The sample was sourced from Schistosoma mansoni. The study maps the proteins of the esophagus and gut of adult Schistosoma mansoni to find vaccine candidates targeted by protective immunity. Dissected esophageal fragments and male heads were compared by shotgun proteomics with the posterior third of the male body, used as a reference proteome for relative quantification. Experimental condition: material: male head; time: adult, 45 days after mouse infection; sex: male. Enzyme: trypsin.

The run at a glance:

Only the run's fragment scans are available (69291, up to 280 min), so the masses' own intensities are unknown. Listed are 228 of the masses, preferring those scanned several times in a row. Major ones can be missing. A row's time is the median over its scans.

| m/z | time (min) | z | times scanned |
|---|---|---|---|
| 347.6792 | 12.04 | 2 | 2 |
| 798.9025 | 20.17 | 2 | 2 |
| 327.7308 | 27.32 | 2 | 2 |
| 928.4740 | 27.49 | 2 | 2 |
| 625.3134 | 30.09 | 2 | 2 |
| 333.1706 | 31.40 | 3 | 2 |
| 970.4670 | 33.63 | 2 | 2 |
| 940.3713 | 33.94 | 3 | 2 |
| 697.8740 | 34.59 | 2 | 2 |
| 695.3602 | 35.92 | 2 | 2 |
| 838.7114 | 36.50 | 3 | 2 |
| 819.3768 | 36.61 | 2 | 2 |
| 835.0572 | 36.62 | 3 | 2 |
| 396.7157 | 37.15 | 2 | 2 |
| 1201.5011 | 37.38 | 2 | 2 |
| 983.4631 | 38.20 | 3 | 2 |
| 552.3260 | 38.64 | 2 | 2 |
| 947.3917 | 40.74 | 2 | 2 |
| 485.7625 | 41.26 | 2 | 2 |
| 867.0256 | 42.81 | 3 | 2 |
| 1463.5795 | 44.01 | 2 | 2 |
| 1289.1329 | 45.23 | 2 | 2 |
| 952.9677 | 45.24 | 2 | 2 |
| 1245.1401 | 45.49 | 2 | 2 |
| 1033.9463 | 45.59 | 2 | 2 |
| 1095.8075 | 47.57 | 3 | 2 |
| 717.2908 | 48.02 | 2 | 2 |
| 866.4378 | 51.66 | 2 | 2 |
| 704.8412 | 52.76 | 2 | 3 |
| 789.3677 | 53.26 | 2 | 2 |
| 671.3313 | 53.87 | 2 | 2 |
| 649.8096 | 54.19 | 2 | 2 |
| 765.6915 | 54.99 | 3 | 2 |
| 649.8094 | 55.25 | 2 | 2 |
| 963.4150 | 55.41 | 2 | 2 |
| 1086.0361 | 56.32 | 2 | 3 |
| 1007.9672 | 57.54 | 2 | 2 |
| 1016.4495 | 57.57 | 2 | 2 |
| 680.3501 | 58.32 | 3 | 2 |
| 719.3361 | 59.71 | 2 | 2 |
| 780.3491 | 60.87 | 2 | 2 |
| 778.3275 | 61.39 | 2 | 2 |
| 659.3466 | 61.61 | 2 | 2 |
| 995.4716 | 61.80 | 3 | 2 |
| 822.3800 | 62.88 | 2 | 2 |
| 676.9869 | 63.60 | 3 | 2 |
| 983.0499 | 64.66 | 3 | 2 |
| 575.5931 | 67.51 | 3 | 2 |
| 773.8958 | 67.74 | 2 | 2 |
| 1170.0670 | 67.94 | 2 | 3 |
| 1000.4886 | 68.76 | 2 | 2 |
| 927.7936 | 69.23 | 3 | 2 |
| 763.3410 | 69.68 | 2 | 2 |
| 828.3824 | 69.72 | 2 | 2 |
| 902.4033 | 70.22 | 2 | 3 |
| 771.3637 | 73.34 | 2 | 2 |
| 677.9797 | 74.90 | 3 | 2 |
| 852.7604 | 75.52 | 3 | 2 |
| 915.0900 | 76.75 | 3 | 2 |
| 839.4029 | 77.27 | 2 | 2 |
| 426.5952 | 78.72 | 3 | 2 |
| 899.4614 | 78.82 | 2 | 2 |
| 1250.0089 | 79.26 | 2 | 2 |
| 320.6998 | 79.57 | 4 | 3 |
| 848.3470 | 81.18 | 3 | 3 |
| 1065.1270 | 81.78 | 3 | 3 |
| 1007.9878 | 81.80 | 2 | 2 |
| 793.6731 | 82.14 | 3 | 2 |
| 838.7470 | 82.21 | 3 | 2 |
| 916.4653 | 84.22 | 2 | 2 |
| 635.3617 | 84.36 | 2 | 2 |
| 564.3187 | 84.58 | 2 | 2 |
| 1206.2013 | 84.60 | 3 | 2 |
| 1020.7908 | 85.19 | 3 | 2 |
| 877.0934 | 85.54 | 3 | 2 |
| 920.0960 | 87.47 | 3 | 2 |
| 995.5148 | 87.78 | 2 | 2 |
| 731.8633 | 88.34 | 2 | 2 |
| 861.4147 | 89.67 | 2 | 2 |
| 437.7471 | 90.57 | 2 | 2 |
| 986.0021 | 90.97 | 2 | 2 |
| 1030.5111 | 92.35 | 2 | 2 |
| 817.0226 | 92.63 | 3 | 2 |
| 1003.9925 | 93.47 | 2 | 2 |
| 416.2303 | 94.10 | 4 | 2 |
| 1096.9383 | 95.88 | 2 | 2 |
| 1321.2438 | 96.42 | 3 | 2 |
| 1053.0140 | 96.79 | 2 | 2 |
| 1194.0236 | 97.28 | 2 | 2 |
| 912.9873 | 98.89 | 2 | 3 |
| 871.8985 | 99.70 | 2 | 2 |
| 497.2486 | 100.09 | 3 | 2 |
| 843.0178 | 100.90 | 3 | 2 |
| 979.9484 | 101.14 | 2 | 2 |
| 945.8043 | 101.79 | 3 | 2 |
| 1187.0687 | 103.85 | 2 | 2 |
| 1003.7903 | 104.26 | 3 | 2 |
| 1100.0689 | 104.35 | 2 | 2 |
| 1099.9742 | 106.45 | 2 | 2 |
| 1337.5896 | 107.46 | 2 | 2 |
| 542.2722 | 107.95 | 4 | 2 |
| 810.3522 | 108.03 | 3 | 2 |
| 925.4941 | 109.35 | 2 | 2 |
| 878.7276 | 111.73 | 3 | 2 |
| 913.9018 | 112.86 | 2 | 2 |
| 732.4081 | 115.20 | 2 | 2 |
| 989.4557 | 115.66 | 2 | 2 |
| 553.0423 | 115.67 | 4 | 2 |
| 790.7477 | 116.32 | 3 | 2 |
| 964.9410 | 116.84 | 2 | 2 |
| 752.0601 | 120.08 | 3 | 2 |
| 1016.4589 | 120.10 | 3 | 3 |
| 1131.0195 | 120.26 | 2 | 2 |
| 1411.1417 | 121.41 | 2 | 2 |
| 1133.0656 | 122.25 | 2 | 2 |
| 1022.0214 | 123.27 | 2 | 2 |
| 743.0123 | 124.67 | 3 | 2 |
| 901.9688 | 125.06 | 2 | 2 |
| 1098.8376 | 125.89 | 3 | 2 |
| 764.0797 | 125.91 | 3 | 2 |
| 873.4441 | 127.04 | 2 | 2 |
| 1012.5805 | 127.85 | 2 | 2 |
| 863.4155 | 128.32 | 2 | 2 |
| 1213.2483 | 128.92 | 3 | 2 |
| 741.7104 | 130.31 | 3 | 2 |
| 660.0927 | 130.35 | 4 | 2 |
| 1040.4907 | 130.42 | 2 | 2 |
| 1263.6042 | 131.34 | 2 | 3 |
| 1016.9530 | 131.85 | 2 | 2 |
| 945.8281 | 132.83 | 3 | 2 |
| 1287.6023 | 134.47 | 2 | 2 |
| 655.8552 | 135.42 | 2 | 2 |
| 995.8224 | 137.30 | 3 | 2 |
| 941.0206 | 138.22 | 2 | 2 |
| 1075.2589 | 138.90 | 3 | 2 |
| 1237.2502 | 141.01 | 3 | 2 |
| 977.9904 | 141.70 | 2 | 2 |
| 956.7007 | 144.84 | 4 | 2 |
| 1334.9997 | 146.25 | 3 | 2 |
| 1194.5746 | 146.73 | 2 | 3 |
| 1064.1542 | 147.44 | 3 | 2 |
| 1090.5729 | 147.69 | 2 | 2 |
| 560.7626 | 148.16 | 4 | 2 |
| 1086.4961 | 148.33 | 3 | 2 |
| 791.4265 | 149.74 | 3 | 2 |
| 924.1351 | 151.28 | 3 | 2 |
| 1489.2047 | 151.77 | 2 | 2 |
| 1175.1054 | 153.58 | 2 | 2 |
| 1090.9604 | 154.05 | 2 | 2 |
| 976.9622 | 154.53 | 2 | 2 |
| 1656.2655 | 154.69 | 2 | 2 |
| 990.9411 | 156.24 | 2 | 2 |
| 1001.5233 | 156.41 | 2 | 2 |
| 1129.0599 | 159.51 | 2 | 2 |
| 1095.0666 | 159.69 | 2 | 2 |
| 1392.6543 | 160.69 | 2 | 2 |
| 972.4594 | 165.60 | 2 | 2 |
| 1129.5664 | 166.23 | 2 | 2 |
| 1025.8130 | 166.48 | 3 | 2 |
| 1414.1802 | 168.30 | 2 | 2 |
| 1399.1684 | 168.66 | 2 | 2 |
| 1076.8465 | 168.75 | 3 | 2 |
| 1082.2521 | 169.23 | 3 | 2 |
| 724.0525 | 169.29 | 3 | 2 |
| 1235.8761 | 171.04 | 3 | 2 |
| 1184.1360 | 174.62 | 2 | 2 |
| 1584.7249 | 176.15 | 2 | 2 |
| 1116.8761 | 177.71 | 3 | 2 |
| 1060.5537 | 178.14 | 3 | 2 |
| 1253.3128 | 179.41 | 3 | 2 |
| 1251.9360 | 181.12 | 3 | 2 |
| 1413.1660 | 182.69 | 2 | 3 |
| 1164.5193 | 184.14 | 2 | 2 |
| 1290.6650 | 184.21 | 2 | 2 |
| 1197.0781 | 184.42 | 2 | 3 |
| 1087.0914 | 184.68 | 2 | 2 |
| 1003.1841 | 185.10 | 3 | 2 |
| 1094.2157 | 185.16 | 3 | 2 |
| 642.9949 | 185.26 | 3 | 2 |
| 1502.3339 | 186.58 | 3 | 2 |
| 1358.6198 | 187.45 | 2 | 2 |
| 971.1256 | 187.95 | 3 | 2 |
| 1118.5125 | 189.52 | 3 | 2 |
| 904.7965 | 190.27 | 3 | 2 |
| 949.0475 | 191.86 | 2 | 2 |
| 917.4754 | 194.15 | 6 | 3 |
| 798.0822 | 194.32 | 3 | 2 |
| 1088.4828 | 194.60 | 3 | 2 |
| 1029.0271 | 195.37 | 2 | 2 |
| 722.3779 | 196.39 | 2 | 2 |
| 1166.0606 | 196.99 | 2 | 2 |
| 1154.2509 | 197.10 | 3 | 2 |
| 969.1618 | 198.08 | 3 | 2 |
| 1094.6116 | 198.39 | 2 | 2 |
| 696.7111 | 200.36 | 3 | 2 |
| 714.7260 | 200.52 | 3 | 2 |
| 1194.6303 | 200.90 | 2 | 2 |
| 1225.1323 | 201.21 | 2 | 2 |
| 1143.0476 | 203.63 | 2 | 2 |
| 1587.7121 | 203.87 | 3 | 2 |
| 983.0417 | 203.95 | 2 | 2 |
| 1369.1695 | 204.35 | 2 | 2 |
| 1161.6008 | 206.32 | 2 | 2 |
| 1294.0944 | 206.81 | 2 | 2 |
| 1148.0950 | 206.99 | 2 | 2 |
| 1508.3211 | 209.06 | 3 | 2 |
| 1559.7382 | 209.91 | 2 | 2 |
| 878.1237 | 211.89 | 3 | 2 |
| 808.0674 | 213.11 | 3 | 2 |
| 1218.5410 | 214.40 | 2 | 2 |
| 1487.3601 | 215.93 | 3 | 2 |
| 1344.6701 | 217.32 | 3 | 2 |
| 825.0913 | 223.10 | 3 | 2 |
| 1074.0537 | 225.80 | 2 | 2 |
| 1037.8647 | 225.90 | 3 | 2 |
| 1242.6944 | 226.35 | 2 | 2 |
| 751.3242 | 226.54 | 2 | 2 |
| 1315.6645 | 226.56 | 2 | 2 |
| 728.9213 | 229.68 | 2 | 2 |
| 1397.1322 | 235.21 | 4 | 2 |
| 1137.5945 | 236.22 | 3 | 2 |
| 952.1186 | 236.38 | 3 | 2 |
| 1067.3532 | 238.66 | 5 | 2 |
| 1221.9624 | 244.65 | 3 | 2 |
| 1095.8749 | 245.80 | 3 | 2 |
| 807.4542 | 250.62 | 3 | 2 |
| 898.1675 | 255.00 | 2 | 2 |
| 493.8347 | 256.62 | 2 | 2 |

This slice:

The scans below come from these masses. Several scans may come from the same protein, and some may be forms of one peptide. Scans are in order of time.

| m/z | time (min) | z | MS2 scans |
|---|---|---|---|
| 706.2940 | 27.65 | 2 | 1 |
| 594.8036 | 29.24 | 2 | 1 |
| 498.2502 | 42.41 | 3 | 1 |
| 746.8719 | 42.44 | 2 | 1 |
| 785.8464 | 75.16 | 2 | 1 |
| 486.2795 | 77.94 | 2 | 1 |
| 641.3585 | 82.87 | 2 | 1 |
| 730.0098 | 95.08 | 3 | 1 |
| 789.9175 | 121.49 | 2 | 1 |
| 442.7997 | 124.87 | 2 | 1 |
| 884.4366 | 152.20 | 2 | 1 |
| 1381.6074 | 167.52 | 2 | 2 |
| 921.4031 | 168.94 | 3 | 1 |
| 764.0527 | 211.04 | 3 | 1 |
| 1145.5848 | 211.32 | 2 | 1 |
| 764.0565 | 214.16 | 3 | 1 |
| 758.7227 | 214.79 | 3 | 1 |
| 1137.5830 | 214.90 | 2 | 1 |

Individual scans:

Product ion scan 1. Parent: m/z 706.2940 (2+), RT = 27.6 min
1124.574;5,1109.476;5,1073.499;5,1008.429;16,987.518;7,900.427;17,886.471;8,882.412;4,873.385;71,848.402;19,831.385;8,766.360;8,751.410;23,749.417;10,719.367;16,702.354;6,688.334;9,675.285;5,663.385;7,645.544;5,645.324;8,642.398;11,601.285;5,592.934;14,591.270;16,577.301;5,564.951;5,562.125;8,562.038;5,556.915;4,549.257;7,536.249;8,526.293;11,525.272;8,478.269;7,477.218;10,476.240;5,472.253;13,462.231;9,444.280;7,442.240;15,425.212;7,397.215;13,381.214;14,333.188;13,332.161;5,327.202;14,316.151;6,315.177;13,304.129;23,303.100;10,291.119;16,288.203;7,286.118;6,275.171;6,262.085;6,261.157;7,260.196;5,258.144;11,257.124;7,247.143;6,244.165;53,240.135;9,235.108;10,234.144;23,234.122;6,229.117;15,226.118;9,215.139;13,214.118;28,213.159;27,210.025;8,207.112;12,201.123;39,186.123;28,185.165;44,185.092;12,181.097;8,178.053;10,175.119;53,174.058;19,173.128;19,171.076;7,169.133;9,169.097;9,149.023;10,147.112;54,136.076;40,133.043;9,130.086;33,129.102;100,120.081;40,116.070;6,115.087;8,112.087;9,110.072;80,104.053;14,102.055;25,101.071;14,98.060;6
Proposed peptide: (ac)-METC(cam)EKEEASR
Chance of being right: 90%
Source protein: Thymidylate synthase (G4V8Q8)
Explained peaks:
  102.06 E immonium
  104.05 M immonium
  112.09 R-NH3 immonium
  133.04 C(cam) immonium
  174.06 b1
  175.12 y1
  303.10 b2
  315.18 y3-H2O
  333.19 y3
  462.23 y4
  591.27 y5
  719.37 y6
  831.39 y7-NH3
  848.40 y7
  1008.43 y8
  1109.48 y9

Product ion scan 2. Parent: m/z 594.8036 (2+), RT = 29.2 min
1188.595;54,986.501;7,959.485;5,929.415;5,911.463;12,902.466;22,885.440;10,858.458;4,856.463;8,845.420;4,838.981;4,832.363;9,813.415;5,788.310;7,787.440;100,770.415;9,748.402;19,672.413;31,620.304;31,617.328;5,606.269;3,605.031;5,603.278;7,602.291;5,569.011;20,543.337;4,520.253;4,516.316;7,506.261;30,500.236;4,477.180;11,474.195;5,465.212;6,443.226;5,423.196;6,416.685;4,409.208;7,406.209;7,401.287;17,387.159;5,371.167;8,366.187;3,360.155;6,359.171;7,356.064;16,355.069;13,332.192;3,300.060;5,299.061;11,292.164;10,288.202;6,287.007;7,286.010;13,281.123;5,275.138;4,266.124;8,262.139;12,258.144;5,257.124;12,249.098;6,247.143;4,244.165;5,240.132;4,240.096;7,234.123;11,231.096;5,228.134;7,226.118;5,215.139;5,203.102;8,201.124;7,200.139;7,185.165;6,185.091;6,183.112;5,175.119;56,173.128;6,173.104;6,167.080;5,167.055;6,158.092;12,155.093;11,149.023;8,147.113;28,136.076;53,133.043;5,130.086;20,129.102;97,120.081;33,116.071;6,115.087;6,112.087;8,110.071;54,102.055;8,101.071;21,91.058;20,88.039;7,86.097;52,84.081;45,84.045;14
Proposed peptide: GAGTN(deam)DRDLIR
Chance of being right: 99%
Source protein: Annexin (G4VI62)
Explained peaks:
  86.10 L/I immonium
  88.04 D immonium
  101.07 a2
  112.09 R-NH3 immonium
  158.09 a3
  175.12 y1
  288.20 y2
  387.16 internal N(deam)DR
  401.29 y3
  443.23 y7-NH3^2+
  516.32 y4
  672.41 y5
  770.42 y6-NH3
  787.44 y6
  788.31 b8
  885.44 y7-NH3
  902.47 y7
  1188.60 parent

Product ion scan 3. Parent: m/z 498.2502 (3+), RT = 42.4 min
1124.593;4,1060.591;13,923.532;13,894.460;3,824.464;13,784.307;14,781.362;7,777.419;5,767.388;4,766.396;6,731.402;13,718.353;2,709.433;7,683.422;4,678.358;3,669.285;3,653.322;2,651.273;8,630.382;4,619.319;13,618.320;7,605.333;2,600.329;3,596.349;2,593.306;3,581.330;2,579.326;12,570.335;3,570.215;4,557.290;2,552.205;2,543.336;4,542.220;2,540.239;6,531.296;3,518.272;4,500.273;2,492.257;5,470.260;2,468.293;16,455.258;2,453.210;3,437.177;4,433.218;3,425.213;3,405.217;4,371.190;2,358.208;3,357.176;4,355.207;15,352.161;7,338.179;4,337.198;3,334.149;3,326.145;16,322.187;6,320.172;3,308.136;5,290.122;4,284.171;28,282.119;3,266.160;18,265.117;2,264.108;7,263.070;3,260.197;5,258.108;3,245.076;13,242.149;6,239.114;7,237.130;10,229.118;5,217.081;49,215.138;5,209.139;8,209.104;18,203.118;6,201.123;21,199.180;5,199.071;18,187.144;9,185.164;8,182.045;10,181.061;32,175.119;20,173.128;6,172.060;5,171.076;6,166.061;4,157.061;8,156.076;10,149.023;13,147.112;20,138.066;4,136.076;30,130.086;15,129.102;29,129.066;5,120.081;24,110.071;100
Proposed peptide: DESTHVDLQLAHK
Chance of being right: 99%
Source protein: Annexin (G4VI62)
Explained peaks:
  110.07 H immonium
  129.10 y1-H2O
  130.09 y1-NH3
  147.11 y1
  201.12 internal DL-CO
  209.10 internal AH
  217.08 a2
  229.12 internal DL
  239.11 internal TH
  242.15 internal LQ
  245.08 b2
  266.16 y2-H2O
  284.17 y2
  322.19 internal LAH
  326.15 b6-H2O^2+
  337.20 y3-H2O
  338.18 y3-NH3
  352.16 internal HVD
  355.21 y3
  357.18 internal DLQ
  425.21 internal STHV
  453.21 internal THVD
  468.29 y4
  470.26 internal DLQL
  542.22 a5
  552.21 b5-H2O
  570.22 b5
  579.33 y5-NH3
  581.33 y10^2+
  596.35 y5
  651.27 b6-H2O
  669.29 b6
  709.43 y6
  784.31 b7
  824.46 y7
  923.53 y8
  1060.59 y9

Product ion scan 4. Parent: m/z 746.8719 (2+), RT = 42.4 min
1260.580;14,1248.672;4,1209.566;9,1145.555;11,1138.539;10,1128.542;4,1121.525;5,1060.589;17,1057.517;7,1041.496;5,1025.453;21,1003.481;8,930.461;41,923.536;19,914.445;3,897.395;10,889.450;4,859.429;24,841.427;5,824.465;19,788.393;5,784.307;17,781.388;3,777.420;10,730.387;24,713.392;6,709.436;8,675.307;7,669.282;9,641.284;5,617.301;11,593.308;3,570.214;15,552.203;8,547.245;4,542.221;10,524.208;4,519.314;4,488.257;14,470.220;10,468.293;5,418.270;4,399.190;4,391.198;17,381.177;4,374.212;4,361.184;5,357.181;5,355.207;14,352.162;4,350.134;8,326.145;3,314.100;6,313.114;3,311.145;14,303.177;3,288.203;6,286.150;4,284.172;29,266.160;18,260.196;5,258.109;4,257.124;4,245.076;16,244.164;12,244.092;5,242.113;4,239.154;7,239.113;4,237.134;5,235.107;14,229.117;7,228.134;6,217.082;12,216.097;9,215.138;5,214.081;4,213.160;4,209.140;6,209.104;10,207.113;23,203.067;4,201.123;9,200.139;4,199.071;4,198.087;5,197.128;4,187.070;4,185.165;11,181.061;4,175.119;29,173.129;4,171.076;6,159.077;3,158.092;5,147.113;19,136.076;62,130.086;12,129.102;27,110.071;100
The same neutral mass as scan 3, at another charge and at about the same time. Shared peaks include that scan's y1, y2, y3, y4, y6, y7, y8 and y9.
Proposed peptide: DESTHVDLQLAHK
Chance of being right: 99%
Source protein: Annexin (G4VI62)
Explained peaks:
  110.07 H immonium
  129.10 y1-H2O
  130.09 y1-NH3
  147.11 y1
  217.08 a2
  245.08 b2
  266.16 y2-H2O
  284.17 y2
  314.10 b3-H2O
  326.15 b6-H2O^2+
  352.16 internal HVD
  355.21 y3
  468.29 y4
  542.22 a5
  552.20 b5-H2O
  570.21 b5
  641.28 a6
  669.28 b6
  709.44 y6
  784.31 b7
  824.47 y7
  897.40 b8
  923.54 y8
  1025.45 b9
  1060.59 y9
  1138.54 b10
  1209.57 b11
  1248.67 y11

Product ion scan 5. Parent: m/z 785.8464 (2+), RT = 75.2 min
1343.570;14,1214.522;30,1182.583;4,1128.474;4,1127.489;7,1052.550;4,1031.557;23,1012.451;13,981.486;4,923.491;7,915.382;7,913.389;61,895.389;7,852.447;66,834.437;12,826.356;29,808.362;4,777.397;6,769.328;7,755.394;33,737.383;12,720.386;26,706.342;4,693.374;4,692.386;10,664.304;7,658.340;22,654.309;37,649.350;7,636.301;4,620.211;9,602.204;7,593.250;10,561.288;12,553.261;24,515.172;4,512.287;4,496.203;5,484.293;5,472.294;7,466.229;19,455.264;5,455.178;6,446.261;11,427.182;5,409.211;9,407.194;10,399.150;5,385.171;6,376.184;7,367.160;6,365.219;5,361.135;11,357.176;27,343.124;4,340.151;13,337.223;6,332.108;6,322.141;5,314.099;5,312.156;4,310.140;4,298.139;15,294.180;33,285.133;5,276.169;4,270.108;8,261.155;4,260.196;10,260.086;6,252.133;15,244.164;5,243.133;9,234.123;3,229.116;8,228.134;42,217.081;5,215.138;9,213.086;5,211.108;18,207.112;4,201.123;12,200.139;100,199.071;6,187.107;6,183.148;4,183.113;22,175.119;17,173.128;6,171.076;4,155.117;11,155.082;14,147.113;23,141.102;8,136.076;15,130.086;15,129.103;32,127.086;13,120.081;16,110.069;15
Proposed peptide: NLESDVSGDTSGDFK
Chance of being right: 99%
Source protein: Annexin (G4VI62)
Explained peaks:
  120.08 F immonium
  129.10 y1-H2O
  130.09 y1-NH3
  147.11 y1
  187.11 internal VS
  199.07 internal ES-H2O
  200.14 a2
  211.11 b2-NH3
  215.14 internal LE-CO
  217.08 internal ES
  228.13 b2
  243.13 internal LE
  260.09 internal SGD
  276.17 y2-H2O
  294.18 y2
  314.10 internal ESD-H2O
  332.11 internal ESD
  340.15 b3-NH3
  357.18 b3
  361.14 internal SGDT
  385.17 y7^2+
  409.21 y3
  427.18 b4-NH3
  466.23 y4
  553.26 y5
  636.30 y6-H2O
  654.31 y6
  769.33 y7
  826.36 y8
  913.39 y9
  1012.45 y10
  1127.49 y11
  1214.52 y12
  1343.57 y13

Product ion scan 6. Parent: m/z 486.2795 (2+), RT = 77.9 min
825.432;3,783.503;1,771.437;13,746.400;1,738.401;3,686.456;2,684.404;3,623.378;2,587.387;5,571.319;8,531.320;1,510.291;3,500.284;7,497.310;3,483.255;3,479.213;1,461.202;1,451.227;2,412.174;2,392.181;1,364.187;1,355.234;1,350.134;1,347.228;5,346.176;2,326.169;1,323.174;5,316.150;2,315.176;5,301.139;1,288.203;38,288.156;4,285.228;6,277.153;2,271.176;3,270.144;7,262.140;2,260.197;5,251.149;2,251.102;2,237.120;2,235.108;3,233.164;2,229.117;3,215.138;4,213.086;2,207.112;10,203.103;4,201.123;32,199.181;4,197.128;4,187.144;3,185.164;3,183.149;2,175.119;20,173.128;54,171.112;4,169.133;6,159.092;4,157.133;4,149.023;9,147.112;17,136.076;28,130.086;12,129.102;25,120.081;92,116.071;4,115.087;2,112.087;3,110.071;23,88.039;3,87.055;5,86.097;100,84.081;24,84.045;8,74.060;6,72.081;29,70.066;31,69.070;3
Proposed peptide: SISLPNNVK
Chance of being right: 95%
Source protein: 39S ribosomal protein L39, mitochondrial (A0A5K4F105)
Explained peaks:
  70.07 P immonium
  72.08 V immonium
  84.08 K-NH3 immonium
  86.10 L/I immonium
  87.06 N immonium
  129.10 y1-H2O
  130.09 y1-NH3
  147.11 y1
  173.13 a2
  201.12 b2
  270.14 b3-H2O
  288.16 b3
  571.32 y5
  684.40 y6
  771.44 y7
Probably mixed in: FSDLYSLK [z=2] - b2 235.11, y2 260.20, y3 347.23, b3 350.13, y4 510.29, y5 623.38, y6 738.40, y7 825.43

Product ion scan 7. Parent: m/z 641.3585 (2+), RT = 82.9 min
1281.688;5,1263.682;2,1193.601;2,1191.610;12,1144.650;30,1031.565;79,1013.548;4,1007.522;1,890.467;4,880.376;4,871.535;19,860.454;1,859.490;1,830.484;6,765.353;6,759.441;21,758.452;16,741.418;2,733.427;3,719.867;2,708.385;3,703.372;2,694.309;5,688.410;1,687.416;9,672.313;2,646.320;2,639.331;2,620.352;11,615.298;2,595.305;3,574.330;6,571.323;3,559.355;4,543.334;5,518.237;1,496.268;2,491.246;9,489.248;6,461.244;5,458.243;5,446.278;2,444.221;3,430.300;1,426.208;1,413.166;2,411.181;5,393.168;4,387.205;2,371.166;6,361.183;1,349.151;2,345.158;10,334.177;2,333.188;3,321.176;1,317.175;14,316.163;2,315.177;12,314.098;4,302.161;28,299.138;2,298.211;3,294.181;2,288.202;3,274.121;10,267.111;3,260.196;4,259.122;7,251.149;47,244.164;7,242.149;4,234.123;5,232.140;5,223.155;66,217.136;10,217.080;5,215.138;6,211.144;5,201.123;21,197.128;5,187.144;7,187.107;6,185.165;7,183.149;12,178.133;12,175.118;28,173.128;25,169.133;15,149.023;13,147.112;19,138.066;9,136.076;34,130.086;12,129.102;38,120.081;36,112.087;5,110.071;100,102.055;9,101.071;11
Proposed peptide: HLC(cam)IALLQASR
Chance of being right: 99%
Source protein: Annexin (G4VI62)
Explained peaks:
  101.07 Q immonium
  110.07 H immonium
  112.09 R-NH3 immonium
  175.12 y1
  223.16 a2
  242.15 internal LQ
  251.15 b2
  274.12 internal LC(cam)
  298.21 internal IAL
  315.18 y3-H2O
  316.16 y3-NH3
  333.19 y3
  345.16 internal C(cam)IA
  387.21 internal LC(cam)I
  393.17 b3-H2O
  411.18 b3
  444.22 y4-NH3
  458.24 internal LC(cam)IA
  461.24 y4
  574.33 y5
  595.31 b5
  687.42 y6
  708.39 b6
  741.42 y7-NH3
  758.45 y7
  871.54 y8
  1013.55 y9-H2O
  1031.57 y9
  1144.65 y10

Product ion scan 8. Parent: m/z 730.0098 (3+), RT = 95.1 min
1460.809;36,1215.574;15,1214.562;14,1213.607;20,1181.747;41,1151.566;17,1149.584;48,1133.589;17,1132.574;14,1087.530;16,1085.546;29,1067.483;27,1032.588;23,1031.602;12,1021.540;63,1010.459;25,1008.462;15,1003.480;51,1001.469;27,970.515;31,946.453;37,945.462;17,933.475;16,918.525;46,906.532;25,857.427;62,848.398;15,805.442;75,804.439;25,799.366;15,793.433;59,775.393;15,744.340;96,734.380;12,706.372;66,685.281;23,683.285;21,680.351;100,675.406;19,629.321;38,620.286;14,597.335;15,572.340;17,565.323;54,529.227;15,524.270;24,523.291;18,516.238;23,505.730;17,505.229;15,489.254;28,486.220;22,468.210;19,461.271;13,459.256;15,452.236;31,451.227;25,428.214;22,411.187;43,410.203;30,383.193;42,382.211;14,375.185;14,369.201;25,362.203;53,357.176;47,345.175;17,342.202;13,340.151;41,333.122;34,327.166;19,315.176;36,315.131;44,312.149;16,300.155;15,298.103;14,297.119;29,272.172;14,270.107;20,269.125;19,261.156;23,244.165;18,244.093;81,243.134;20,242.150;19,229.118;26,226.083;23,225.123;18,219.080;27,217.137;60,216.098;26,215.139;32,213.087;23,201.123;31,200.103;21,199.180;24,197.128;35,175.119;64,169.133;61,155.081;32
Proposed peptide: NAM(ox)AGLGTNEQDLIDIM(ox)GHR
Chance of being right: 90%
Source protein: Annexin (G4VI62)
Explained peaks:
  175.12 y1
  269.13 b3-CH4SO
  333.12 b3
  369.20 y3
  452.24 y4-CH4SO
  516.24 y4
  565.32 y5-CH4SO
  629.32 y5
  680.35 y6-CH4SO
  744.34 y6
  793.43 y7-CH4SO
  799.37 y14-NH3^2+
  857.43 y7
  970.52 y8
  1021.54 y9-CH4SO
  1085.55 y9
  1213.61 y10

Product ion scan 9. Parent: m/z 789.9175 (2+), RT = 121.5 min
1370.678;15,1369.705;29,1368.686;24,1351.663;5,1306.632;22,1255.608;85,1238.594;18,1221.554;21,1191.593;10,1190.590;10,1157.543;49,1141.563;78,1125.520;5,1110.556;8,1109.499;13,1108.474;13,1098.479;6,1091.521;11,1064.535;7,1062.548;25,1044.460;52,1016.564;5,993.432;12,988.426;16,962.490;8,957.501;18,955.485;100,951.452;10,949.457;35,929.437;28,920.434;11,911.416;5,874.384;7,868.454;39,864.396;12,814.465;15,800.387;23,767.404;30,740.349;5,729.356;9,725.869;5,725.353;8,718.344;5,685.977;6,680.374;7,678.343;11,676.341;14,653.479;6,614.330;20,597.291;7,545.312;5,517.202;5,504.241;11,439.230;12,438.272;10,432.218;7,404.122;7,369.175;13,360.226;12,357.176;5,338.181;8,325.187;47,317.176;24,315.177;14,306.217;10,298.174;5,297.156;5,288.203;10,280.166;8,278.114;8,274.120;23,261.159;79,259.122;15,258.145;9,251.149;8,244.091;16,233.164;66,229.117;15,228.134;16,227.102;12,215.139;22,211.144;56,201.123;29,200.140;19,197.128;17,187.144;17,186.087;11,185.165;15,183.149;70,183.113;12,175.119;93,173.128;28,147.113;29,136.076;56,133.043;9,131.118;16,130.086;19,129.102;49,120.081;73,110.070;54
Proposed peptide: LPLNWSTSQITYR
Chance of being right: 99%
Source protein: FAD-dependent oxidoreductase domain-containing protein 1 (G4VCW4)
Explained peaks:
  136.08 Y immonium
  175.12 y1
  183.15 a2
  211.14 b2
  306.22 b3-H2O
  325.19 internal PLN
  338.18 y2
  438.27 b4
  439.23 y3
  676.34 y11-NH3^2+
  680.37 y5
  767.40 y6
  868.45 y7
  955.49 y8
  1141.56 y9
  1255.61 y10
  1351.66 y11-NH3
  1368.69 y11

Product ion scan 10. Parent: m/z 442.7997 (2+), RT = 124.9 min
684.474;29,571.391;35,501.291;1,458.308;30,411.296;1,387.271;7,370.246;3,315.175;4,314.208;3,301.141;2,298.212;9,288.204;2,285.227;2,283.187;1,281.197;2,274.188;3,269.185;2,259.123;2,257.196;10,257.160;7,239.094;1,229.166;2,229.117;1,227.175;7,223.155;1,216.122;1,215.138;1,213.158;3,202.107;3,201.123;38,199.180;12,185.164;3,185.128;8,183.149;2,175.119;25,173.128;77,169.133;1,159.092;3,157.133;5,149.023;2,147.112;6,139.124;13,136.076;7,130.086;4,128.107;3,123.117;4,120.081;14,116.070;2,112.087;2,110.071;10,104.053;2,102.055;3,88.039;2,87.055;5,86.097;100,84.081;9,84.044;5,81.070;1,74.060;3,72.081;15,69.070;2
Proposed peptide: SLLLALVR
Chance of being right: 99%
Source protein: Annexin (G4VI62)
Explained peaks:
  72.08 V immonium
  86.10 L/I immonium
  112.09 R-NH3 immonium
  157.13 internal LA-CO
  173.13 a2
  175.12 y1
  185.13 internal LA
  185.16 internal LV-CO
  199.18 internal LL-CO
  201.12 b2
  213.16 internal LV
  227.18 internal LL
  257.16 y2-NH3
  274.19 y2
  298.21 internal LLA
  314.21 b3
  370.25 y3-NH3
  387.27 y3
  411.30 internal LLLA
  458.31 y4
  571.39 y5
  684.47 y6

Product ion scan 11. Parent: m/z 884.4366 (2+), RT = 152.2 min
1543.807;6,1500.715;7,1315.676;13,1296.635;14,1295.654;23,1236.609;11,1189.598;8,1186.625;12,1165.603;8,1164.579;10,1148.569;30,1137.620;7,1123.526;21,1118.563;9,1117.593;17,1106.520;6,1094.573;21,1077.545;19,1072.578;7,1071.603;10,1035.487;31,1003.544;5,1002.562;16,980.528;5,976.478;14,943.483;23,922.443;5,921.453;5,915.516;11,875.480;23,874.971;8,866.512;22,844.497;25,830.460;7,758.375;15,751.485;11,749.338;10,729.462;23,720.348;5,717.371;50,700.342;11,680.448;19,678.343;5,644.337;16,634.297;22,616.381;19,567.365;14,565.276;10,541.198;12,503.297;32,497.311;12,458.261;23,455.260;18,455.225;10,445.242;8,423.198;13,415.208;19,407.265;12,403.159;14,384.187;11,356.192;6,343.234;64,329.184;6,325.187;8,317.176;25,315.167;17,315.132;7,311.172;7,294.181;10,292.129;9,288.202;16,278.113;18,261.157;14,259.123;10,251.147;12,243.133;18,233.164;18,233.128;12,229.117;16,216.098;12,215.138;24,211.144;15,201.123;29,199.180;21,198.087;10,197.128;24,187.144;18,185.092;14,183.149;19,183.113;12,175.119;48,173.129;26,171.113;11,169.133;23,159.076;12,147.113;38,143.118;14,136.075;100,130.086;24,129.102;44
Proposed peptide: ASGSGLFLNYNWDPVK
Chance of being right: 99%
Source protein: Mannosyl-glycoprotein endo-beta-N-acetylglucosaminidase (A0A3Q0KTF5)
Explained peaks:
  129.10 y1-H2O
  130.09 y1-NH3
  136.08 Y immonium
  147.11 y1
  159.08 b2
  198.09 b3-H2O
  216.10 b3
  315.17 internal GSGL
  343.23 y3
  455.23 b6-H2O
  458.26 y4
  644.34 y5
  758.38 y6
  921.45 y7
  1035.49 y8
  1106.52 b11-H2O
  1148.57 y9
  1295.65 y10

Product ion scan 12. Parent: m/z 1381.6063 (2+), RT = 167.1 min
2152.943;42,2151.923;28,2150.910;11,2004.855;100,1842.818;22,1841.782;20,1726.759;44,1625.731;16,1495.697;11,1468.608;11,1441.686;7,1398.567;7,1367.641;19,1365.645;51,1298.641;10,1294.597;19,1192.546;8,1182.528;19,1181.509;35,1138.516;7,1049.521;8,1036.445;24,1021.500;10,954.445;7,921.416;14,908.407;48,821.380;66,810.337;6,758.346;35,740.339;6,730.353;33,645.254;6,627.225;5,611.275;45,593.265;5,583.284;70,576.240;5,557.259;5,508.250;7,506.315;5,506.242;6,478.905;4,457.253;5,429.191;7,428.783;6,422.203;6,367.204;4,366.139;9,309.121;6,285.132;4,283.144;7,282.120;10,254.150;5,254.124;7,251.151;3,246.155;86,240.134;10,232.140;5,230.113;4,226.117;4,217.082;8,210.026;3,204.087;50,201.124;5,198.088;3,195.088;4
Proposed peptide: SELSGHFYDTMEALC(cam)LSPSEFDAR
Chance of being right: 99%
Source protein: Annexin (G4VI62)
Explained peaks:
  195.09 internal GH
  201.12 internal LS
  217.08 b2
  246.16 y2
  282.12 internal SGH
  285.13 internal HF
  429.19 internal SGHF
  508.25 y4
  583.28 a6
  593.27 b6-H2O
  611.28 b6
  730.35 a7
  740.34 b7-H2O
  758.35 b7
  821.38 y7
  908.41 y8
  921.42 b8
  1021.50 y9
  1036.45 b9
  1181.51 y10
  1294.60 y11
  1365.65 y12
  1468.61 b13
  1625.73 y14
  1726.76 y15
  1841.78 y16
  2004.86 y17
  2151.92 y18
  2152.94 y18 13C

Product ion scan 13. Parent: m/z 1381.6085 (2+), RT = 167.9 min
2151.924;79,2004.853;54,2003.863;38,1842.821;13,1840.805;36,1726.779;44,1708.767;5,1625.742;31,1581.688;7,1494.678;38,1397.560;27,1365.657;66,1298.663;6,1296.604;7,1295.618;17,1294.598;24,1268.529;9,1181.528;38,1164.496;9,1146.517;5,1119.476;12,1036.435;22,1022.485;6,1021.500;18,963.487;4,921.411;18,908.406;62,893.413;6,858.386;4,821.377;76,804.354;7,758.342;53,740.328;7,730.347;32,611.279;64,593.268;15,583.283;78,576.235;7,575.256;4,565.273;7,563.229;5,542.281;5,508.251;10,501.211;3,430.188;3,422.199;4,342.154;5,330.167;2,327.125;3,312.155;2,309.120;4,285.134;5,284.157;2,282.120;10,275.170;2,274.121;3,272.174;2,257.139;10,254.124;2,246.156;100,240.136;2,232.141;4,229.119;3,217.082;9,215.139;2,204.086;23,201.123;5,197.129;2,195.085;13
The same precursor as scan 12. The peaks in common include that scan's y9, y10, y11, y12, y14, y15, y17 and y18.
Proposed peptide: SELSGHFYDTMEALC(cam)LSPSEFDAR
Chance of being right: 99%
Source protein: Annexin (G4VI62)
Explained peaks:
  201.12 internal LS
  217.08 b2
  246.16 y2
  257.14 internal HF-CO
  274.12 internal LC(cam)
  282.12 internal SGH
  285.13 internal HF
  312.16 b3-H2O
  330.17 b3
  342.15 internal GHF
  508.25 y4
  563.23 internal HFYD
  583.28 a6
  593.27 b6-H2O
  611.28 b6
  730.35 a7
  740.33 b7-H2O
  758.34 b7
  804.35 y7-NH3
  821.38 y7
  893.41 a8
  908.41 y8
  921.41 b8
  1021.50 y9
  1036.44 b9
  1119.48 b10-H2O
  1164.50 y10-NH3
  1181.53 y10
  1268.53 b11
  1294.60 y11
  1365.66 y12
  1397.56 b12
  1494.68 y13
  1581.69 b14
  1625.74 y14
  1708.77 y15-H2O
  1726.78 y15
  2004.85 y17
  2151.92 y18

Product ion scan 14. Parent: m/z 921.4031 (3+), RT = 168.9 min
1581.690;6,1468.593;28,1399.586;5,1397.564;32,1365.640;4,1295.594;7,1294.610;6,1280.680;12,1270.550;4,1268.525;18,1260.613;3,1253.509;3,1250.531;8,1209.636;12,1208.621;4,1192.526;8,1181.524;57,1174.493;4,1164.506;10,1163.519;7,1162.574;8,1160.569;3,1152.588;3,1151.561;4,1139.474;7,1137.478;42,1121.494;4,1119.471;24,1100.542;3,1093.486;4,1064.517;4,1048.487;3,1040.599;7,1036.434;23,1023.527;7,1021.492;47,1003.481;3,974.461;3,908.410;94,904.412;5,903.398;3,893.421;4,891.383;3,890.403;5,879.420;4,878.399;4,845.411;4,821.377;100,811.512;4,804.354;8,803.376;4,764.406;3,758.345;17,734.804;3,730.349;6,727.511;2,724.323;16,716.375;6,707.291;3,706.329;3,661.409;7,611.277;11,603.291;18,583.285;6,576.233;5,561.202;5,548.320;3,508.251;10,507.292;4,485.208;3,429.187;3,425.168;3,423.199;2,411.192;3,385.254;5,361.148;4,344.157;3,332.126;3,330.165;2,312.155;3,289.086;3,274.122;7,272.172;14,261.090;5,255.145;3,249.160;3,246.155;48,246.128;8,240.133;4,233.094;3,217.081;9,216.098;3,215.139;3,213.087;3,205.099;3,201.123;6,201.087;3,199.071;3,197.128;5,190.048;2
Same neutral mass as scan 12, at another charge, but 2 min later. The peaks in common include that scan's y2, y4, y7, y8, y9, y10, y11 and y12.
Proposed peptide: SELSGHFYDTMEALC(cam)LSPSEFDAR
Chance of being right: 99%
Source protein: Annexin (G4VI62)
Explained peaks:
  199.07 b2-H2O
  201.09 internal EA
  201.12 internal LS
  205.10 internal TM-CO
  217.08 b2
  233.09 internal TM
  246.13 internal LC(cam)-CO
  246.16 y2
  261.09 internal ME
  274.12 internal LC(cam)
  312.16 b3-H2O
  330.17 b3
  332.13 internal MEA
  344.16 y3-NH3
  411.19 y7^2+
  429.19 internal SGHF
  508.25 y4
  583.29 a6
  611.28 b6
  707.29 y6-NH3
  724.32 y6
  730.35 a7
  734.80 b13^2+
  758.35 b7
  804.35 y7-NH3
  821.38 y7
  890.40 y8-H2O
  891.38 y8-NH3
  903.40 b8-H2O
  908.41 y8
  1003.48 y9-H2O
  1021.49 y9
  1036.43 b9
  1119.47 b10-H2O
  1137.48 b10
  1163.52 y10-H2O
  1164.51 y10-NH3
  1181.52 y10
  1268.53 b11
  1294.61 y11
  1365.64 y12
  1397.56 b12
  1468.59 b13
  1581.69 b14

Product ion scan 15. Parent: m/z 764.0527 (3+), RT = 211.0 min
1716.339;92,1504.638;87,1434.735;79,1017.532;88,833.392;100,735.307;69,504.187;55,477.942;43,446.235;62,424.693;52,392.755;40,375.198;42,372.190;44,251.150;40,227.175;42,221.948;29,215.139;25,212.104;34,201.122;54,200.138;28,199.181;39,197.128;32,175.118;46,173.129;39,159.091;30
Proposed peptide: SEM(ox)SGNLLQALLAIVQC(cam)ANNK
Chance of being right: 90%
Source protein: Annexin (G4VI62)
Explained peaks:
  372.19 internal SGNL
  375.20 y3
  446.24 y4
  833.39 y7

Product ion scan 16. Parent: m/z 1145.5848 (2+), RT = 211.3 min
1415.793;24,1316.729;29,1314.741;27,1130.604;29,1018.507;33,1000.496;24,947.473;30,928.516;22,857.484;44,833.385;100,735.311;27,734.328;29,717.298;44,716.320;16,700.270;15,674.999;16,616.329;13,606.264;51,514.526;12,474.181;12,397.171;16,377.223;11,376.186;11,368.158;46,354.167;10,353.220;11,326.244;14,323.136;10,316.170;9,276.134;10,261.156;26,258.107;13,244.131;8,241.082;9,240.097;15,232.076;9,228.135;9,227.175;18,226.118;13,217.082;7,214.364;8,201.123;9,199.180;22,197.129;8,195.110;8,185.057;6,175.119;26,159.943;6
Proposed peptide: SEM(ox)SGNLLQALLAIVQC(cam)ANNK
Chance of being right: 90%
Source protein: Annexin (G4VI62)
Explained peaks:
  217.08 b2
  244.13 y2-NH3
  261.16 y2
  474.18 internal QC(cam)AN
  606.26 y5
  717.30 b7-H2O
  734.33 y6
  735.31 b7
  833.39 y7
  1000.50 y9-NH3
  1130.60 y10
  1314.74 y12

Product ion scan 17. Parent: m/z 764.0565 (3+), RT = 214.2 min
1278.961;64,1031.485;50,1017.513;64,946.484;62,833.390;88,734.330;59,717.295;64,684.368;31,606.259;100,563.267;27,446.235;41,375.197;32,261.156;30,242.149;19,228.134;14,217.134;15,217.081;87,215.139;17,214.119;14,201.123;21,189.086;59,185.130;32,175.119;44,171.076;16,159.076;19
Same neutral mass as scan 16, at another charge, but 3 min later. Recurring here: that scan's b2, y2, y5, y6 and y7.
Proposed peptide: SEM(ox)SGNLLQALLAIVQC(cam)ANNK
Chance of being right: 90%
Source protein: Annexin (G4VI62)
Explained peaks:
  185.13 internal AL
  189.09 a2
  217.08 b2
  228.13 internal NL
  242.15 internal LQ
  261.16 y2
  375.20 y3
  446.24 y4
  606.26 y5
  734.33 y6
  833.39 y7
  946.48 y8
  1017.51 y9

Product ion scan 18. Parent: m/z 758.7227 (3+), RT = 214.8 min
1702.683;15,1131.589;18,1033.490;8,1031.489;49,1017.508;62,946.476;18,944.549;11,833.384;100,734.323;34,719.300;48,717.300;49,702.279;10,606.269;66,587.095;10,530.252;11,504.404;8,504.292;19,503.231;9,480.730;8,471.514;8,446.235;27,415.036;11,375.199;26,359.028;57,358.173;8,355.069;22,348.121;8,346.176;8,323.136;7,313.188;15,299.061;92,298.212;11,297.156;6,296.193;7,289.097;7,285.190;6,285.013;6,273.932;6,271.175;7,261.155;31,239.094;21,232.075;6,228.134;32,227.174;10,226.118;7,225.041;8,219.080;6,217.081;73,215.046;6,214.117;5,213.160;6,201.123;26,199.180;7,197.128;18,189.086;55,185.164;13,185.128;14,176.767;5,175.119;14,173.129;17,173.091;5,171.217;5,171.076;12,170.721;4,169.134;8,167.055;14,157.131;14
Compared with scan 15, this peptide measures about 15.99 Da lighter. Shared peaks include scan 15's y3, y4 and y7.
Proposed peptide: SEMSGNLLQALLAIVQC(cam)ANNK
Chance of being right: 99%
Source protein: Annexin (G4VI62)
Explained peaks:
  185.13 internal AL
  185.16 internal IV-CO
  189.09 a2
  199.18 internal LL-CO
  213.16 internal IV
  217.08 b2
  219.08 internal MS
  227.17 internal LL
  228.13 internal NL
  232.08 internal C(cam)A
  261.16 y2
  289.10 internal QC(cam)
  298.21 internal ALL
  313.19 internal LQA
  348.12 b3
  358.17 y3-NH3
  375.20 y3
  446.24 y4
  606.27 y5
  702.28 b7-NH3
  717.30 y6-NH3
  719.30 b7
  734.32 y6
  833.38 y7
  946.48 y8
  1017.51 y9
  1031.49 b10

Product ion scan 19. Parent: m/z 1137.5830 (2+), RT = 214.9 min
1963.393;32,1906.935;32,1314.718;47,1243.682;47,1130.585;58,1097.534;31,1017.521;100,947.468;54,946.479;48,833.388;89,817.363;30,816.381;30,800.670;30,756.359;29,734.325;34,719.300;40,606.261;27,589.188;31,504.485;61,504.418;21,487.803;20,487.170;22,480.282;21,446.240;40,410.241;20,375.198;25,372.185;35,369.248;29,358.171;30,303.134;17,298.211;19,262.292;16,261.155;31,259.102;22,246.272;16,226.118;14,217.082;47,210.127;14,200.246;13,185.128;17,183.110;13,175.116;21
Same neutral mass as scan 18, at another charge and at about the same time. The peaks in common include that scan's y2, y3, y4, y5, y6, y7, y8 and y9.
Proposed peptide: SEMSGNLLQALLAIVQC(cam)ANNK
Chance of being right: 99%
Source protein: Annexin (G4VI62)
Explained peaks:
  185.13 internal AL
  217.08 b2
  259.10 internal SGN
  261.16 y2
  298.21 internal ALL
  358.17 y3-NH3
  369.25 internal ALLA
  372.19 internal SGNL
  375.20 y3
  446.24 y4
  589.19 b6-NH3
  606.26 y5
  719.30 b7
  734.33 y6
  833.39 y7
  946.48 y8
  1017.52 y9
  1130.59 y10
  1243.68 y11
  1314.72 y12

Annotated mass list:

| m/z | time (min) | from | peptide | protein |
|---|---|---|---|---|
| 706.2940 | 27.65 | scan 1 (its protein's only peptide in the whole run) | (ac)-METC(cam)EKEEASR | Thymidylate synthase (G4V8Q8) (rests on one peptide) |
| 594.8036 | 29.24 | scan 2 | GAGTN(deam)DRDLIR | Annexin (G4VI62) |
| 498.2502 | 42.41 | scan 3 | DESTHVDLQLAHK | Annexin (G4VI62) |
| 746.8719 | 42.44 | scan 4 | DESTHVDLQLAHK | Annexin (G4VI62) |
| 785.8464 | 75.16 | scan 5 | NLESDVSGDTSGDFK | Annexin (G4VI62) |
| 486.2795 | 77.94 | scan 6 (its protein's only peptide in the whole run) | SISLPNNVK | 39S ribosomal protein L39, mitochondrial (A0A5K4F105) (rests on one peptide) |
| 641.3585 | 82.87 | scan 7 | HLC(cam)IALLQASR | Annexin (G4VI62) |
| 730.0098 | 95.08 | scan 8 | NAM(ox)AGLGTNEQDLIDIM(ox)GHR | Annexin (G4VI62) |
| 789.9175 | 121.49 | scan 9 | LPLNWSTSQITYR | FAD-dependent oxidoreductase domain-containing protein 1 (G4VCW4) |
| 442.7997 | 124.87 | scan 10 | SLLLALVR | Annexin (G4VI62) |
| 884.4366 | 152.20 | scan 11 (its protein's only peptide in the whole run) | ASGSGLFLNYNWDPVK | Mannosyl-glycoprotein endo-beta-N-acetylglucosaminidase (A0A3Q0KTF5) (rests on one peptide) |
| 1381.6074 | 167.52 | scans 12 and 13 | SELSGHFYDTMEALC(cam)LSPSEFDAR | Annexin (G4VI62) |
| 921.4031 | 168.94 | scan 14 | SELSGHFYDTMEALC(cam)LSPSEFDAR | Annexin (G4VI62) |
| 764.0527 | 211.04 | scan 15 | SEM(ox)SGNLLQALLAIVQC(cam)ANNK | Annexin (G4VI62) |
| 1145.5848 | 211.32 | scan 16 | SEM(ox)SGNLLQALLAIVQC(cam)ANNK | Annexin (G4VI62) |
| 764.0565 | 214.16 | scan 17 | SEM(ox)SGNLLQALLAIVQC(cam)ANNK | Annexin (G4VI62) |
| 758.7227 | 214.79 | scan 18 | SEMSGNLLQALLAIVQC(cam)ANNK | Annexin (G4VI62) |
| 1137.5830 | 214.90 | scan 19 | SEMSGNLLQALLAIVQC(cam)ANNK | Annexin (G4VI62) |

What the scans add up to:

- Scans 2, 3, 4, 5, 7, 8, 10, 12, 13, 14, 15, 16, 17, 18 and 19: 8 peptides of Annexin (G4VI62). These scans cover residues 37-56, 82-105, 147-185, 238-258, 272-282 and 321-328 of its 331 residues.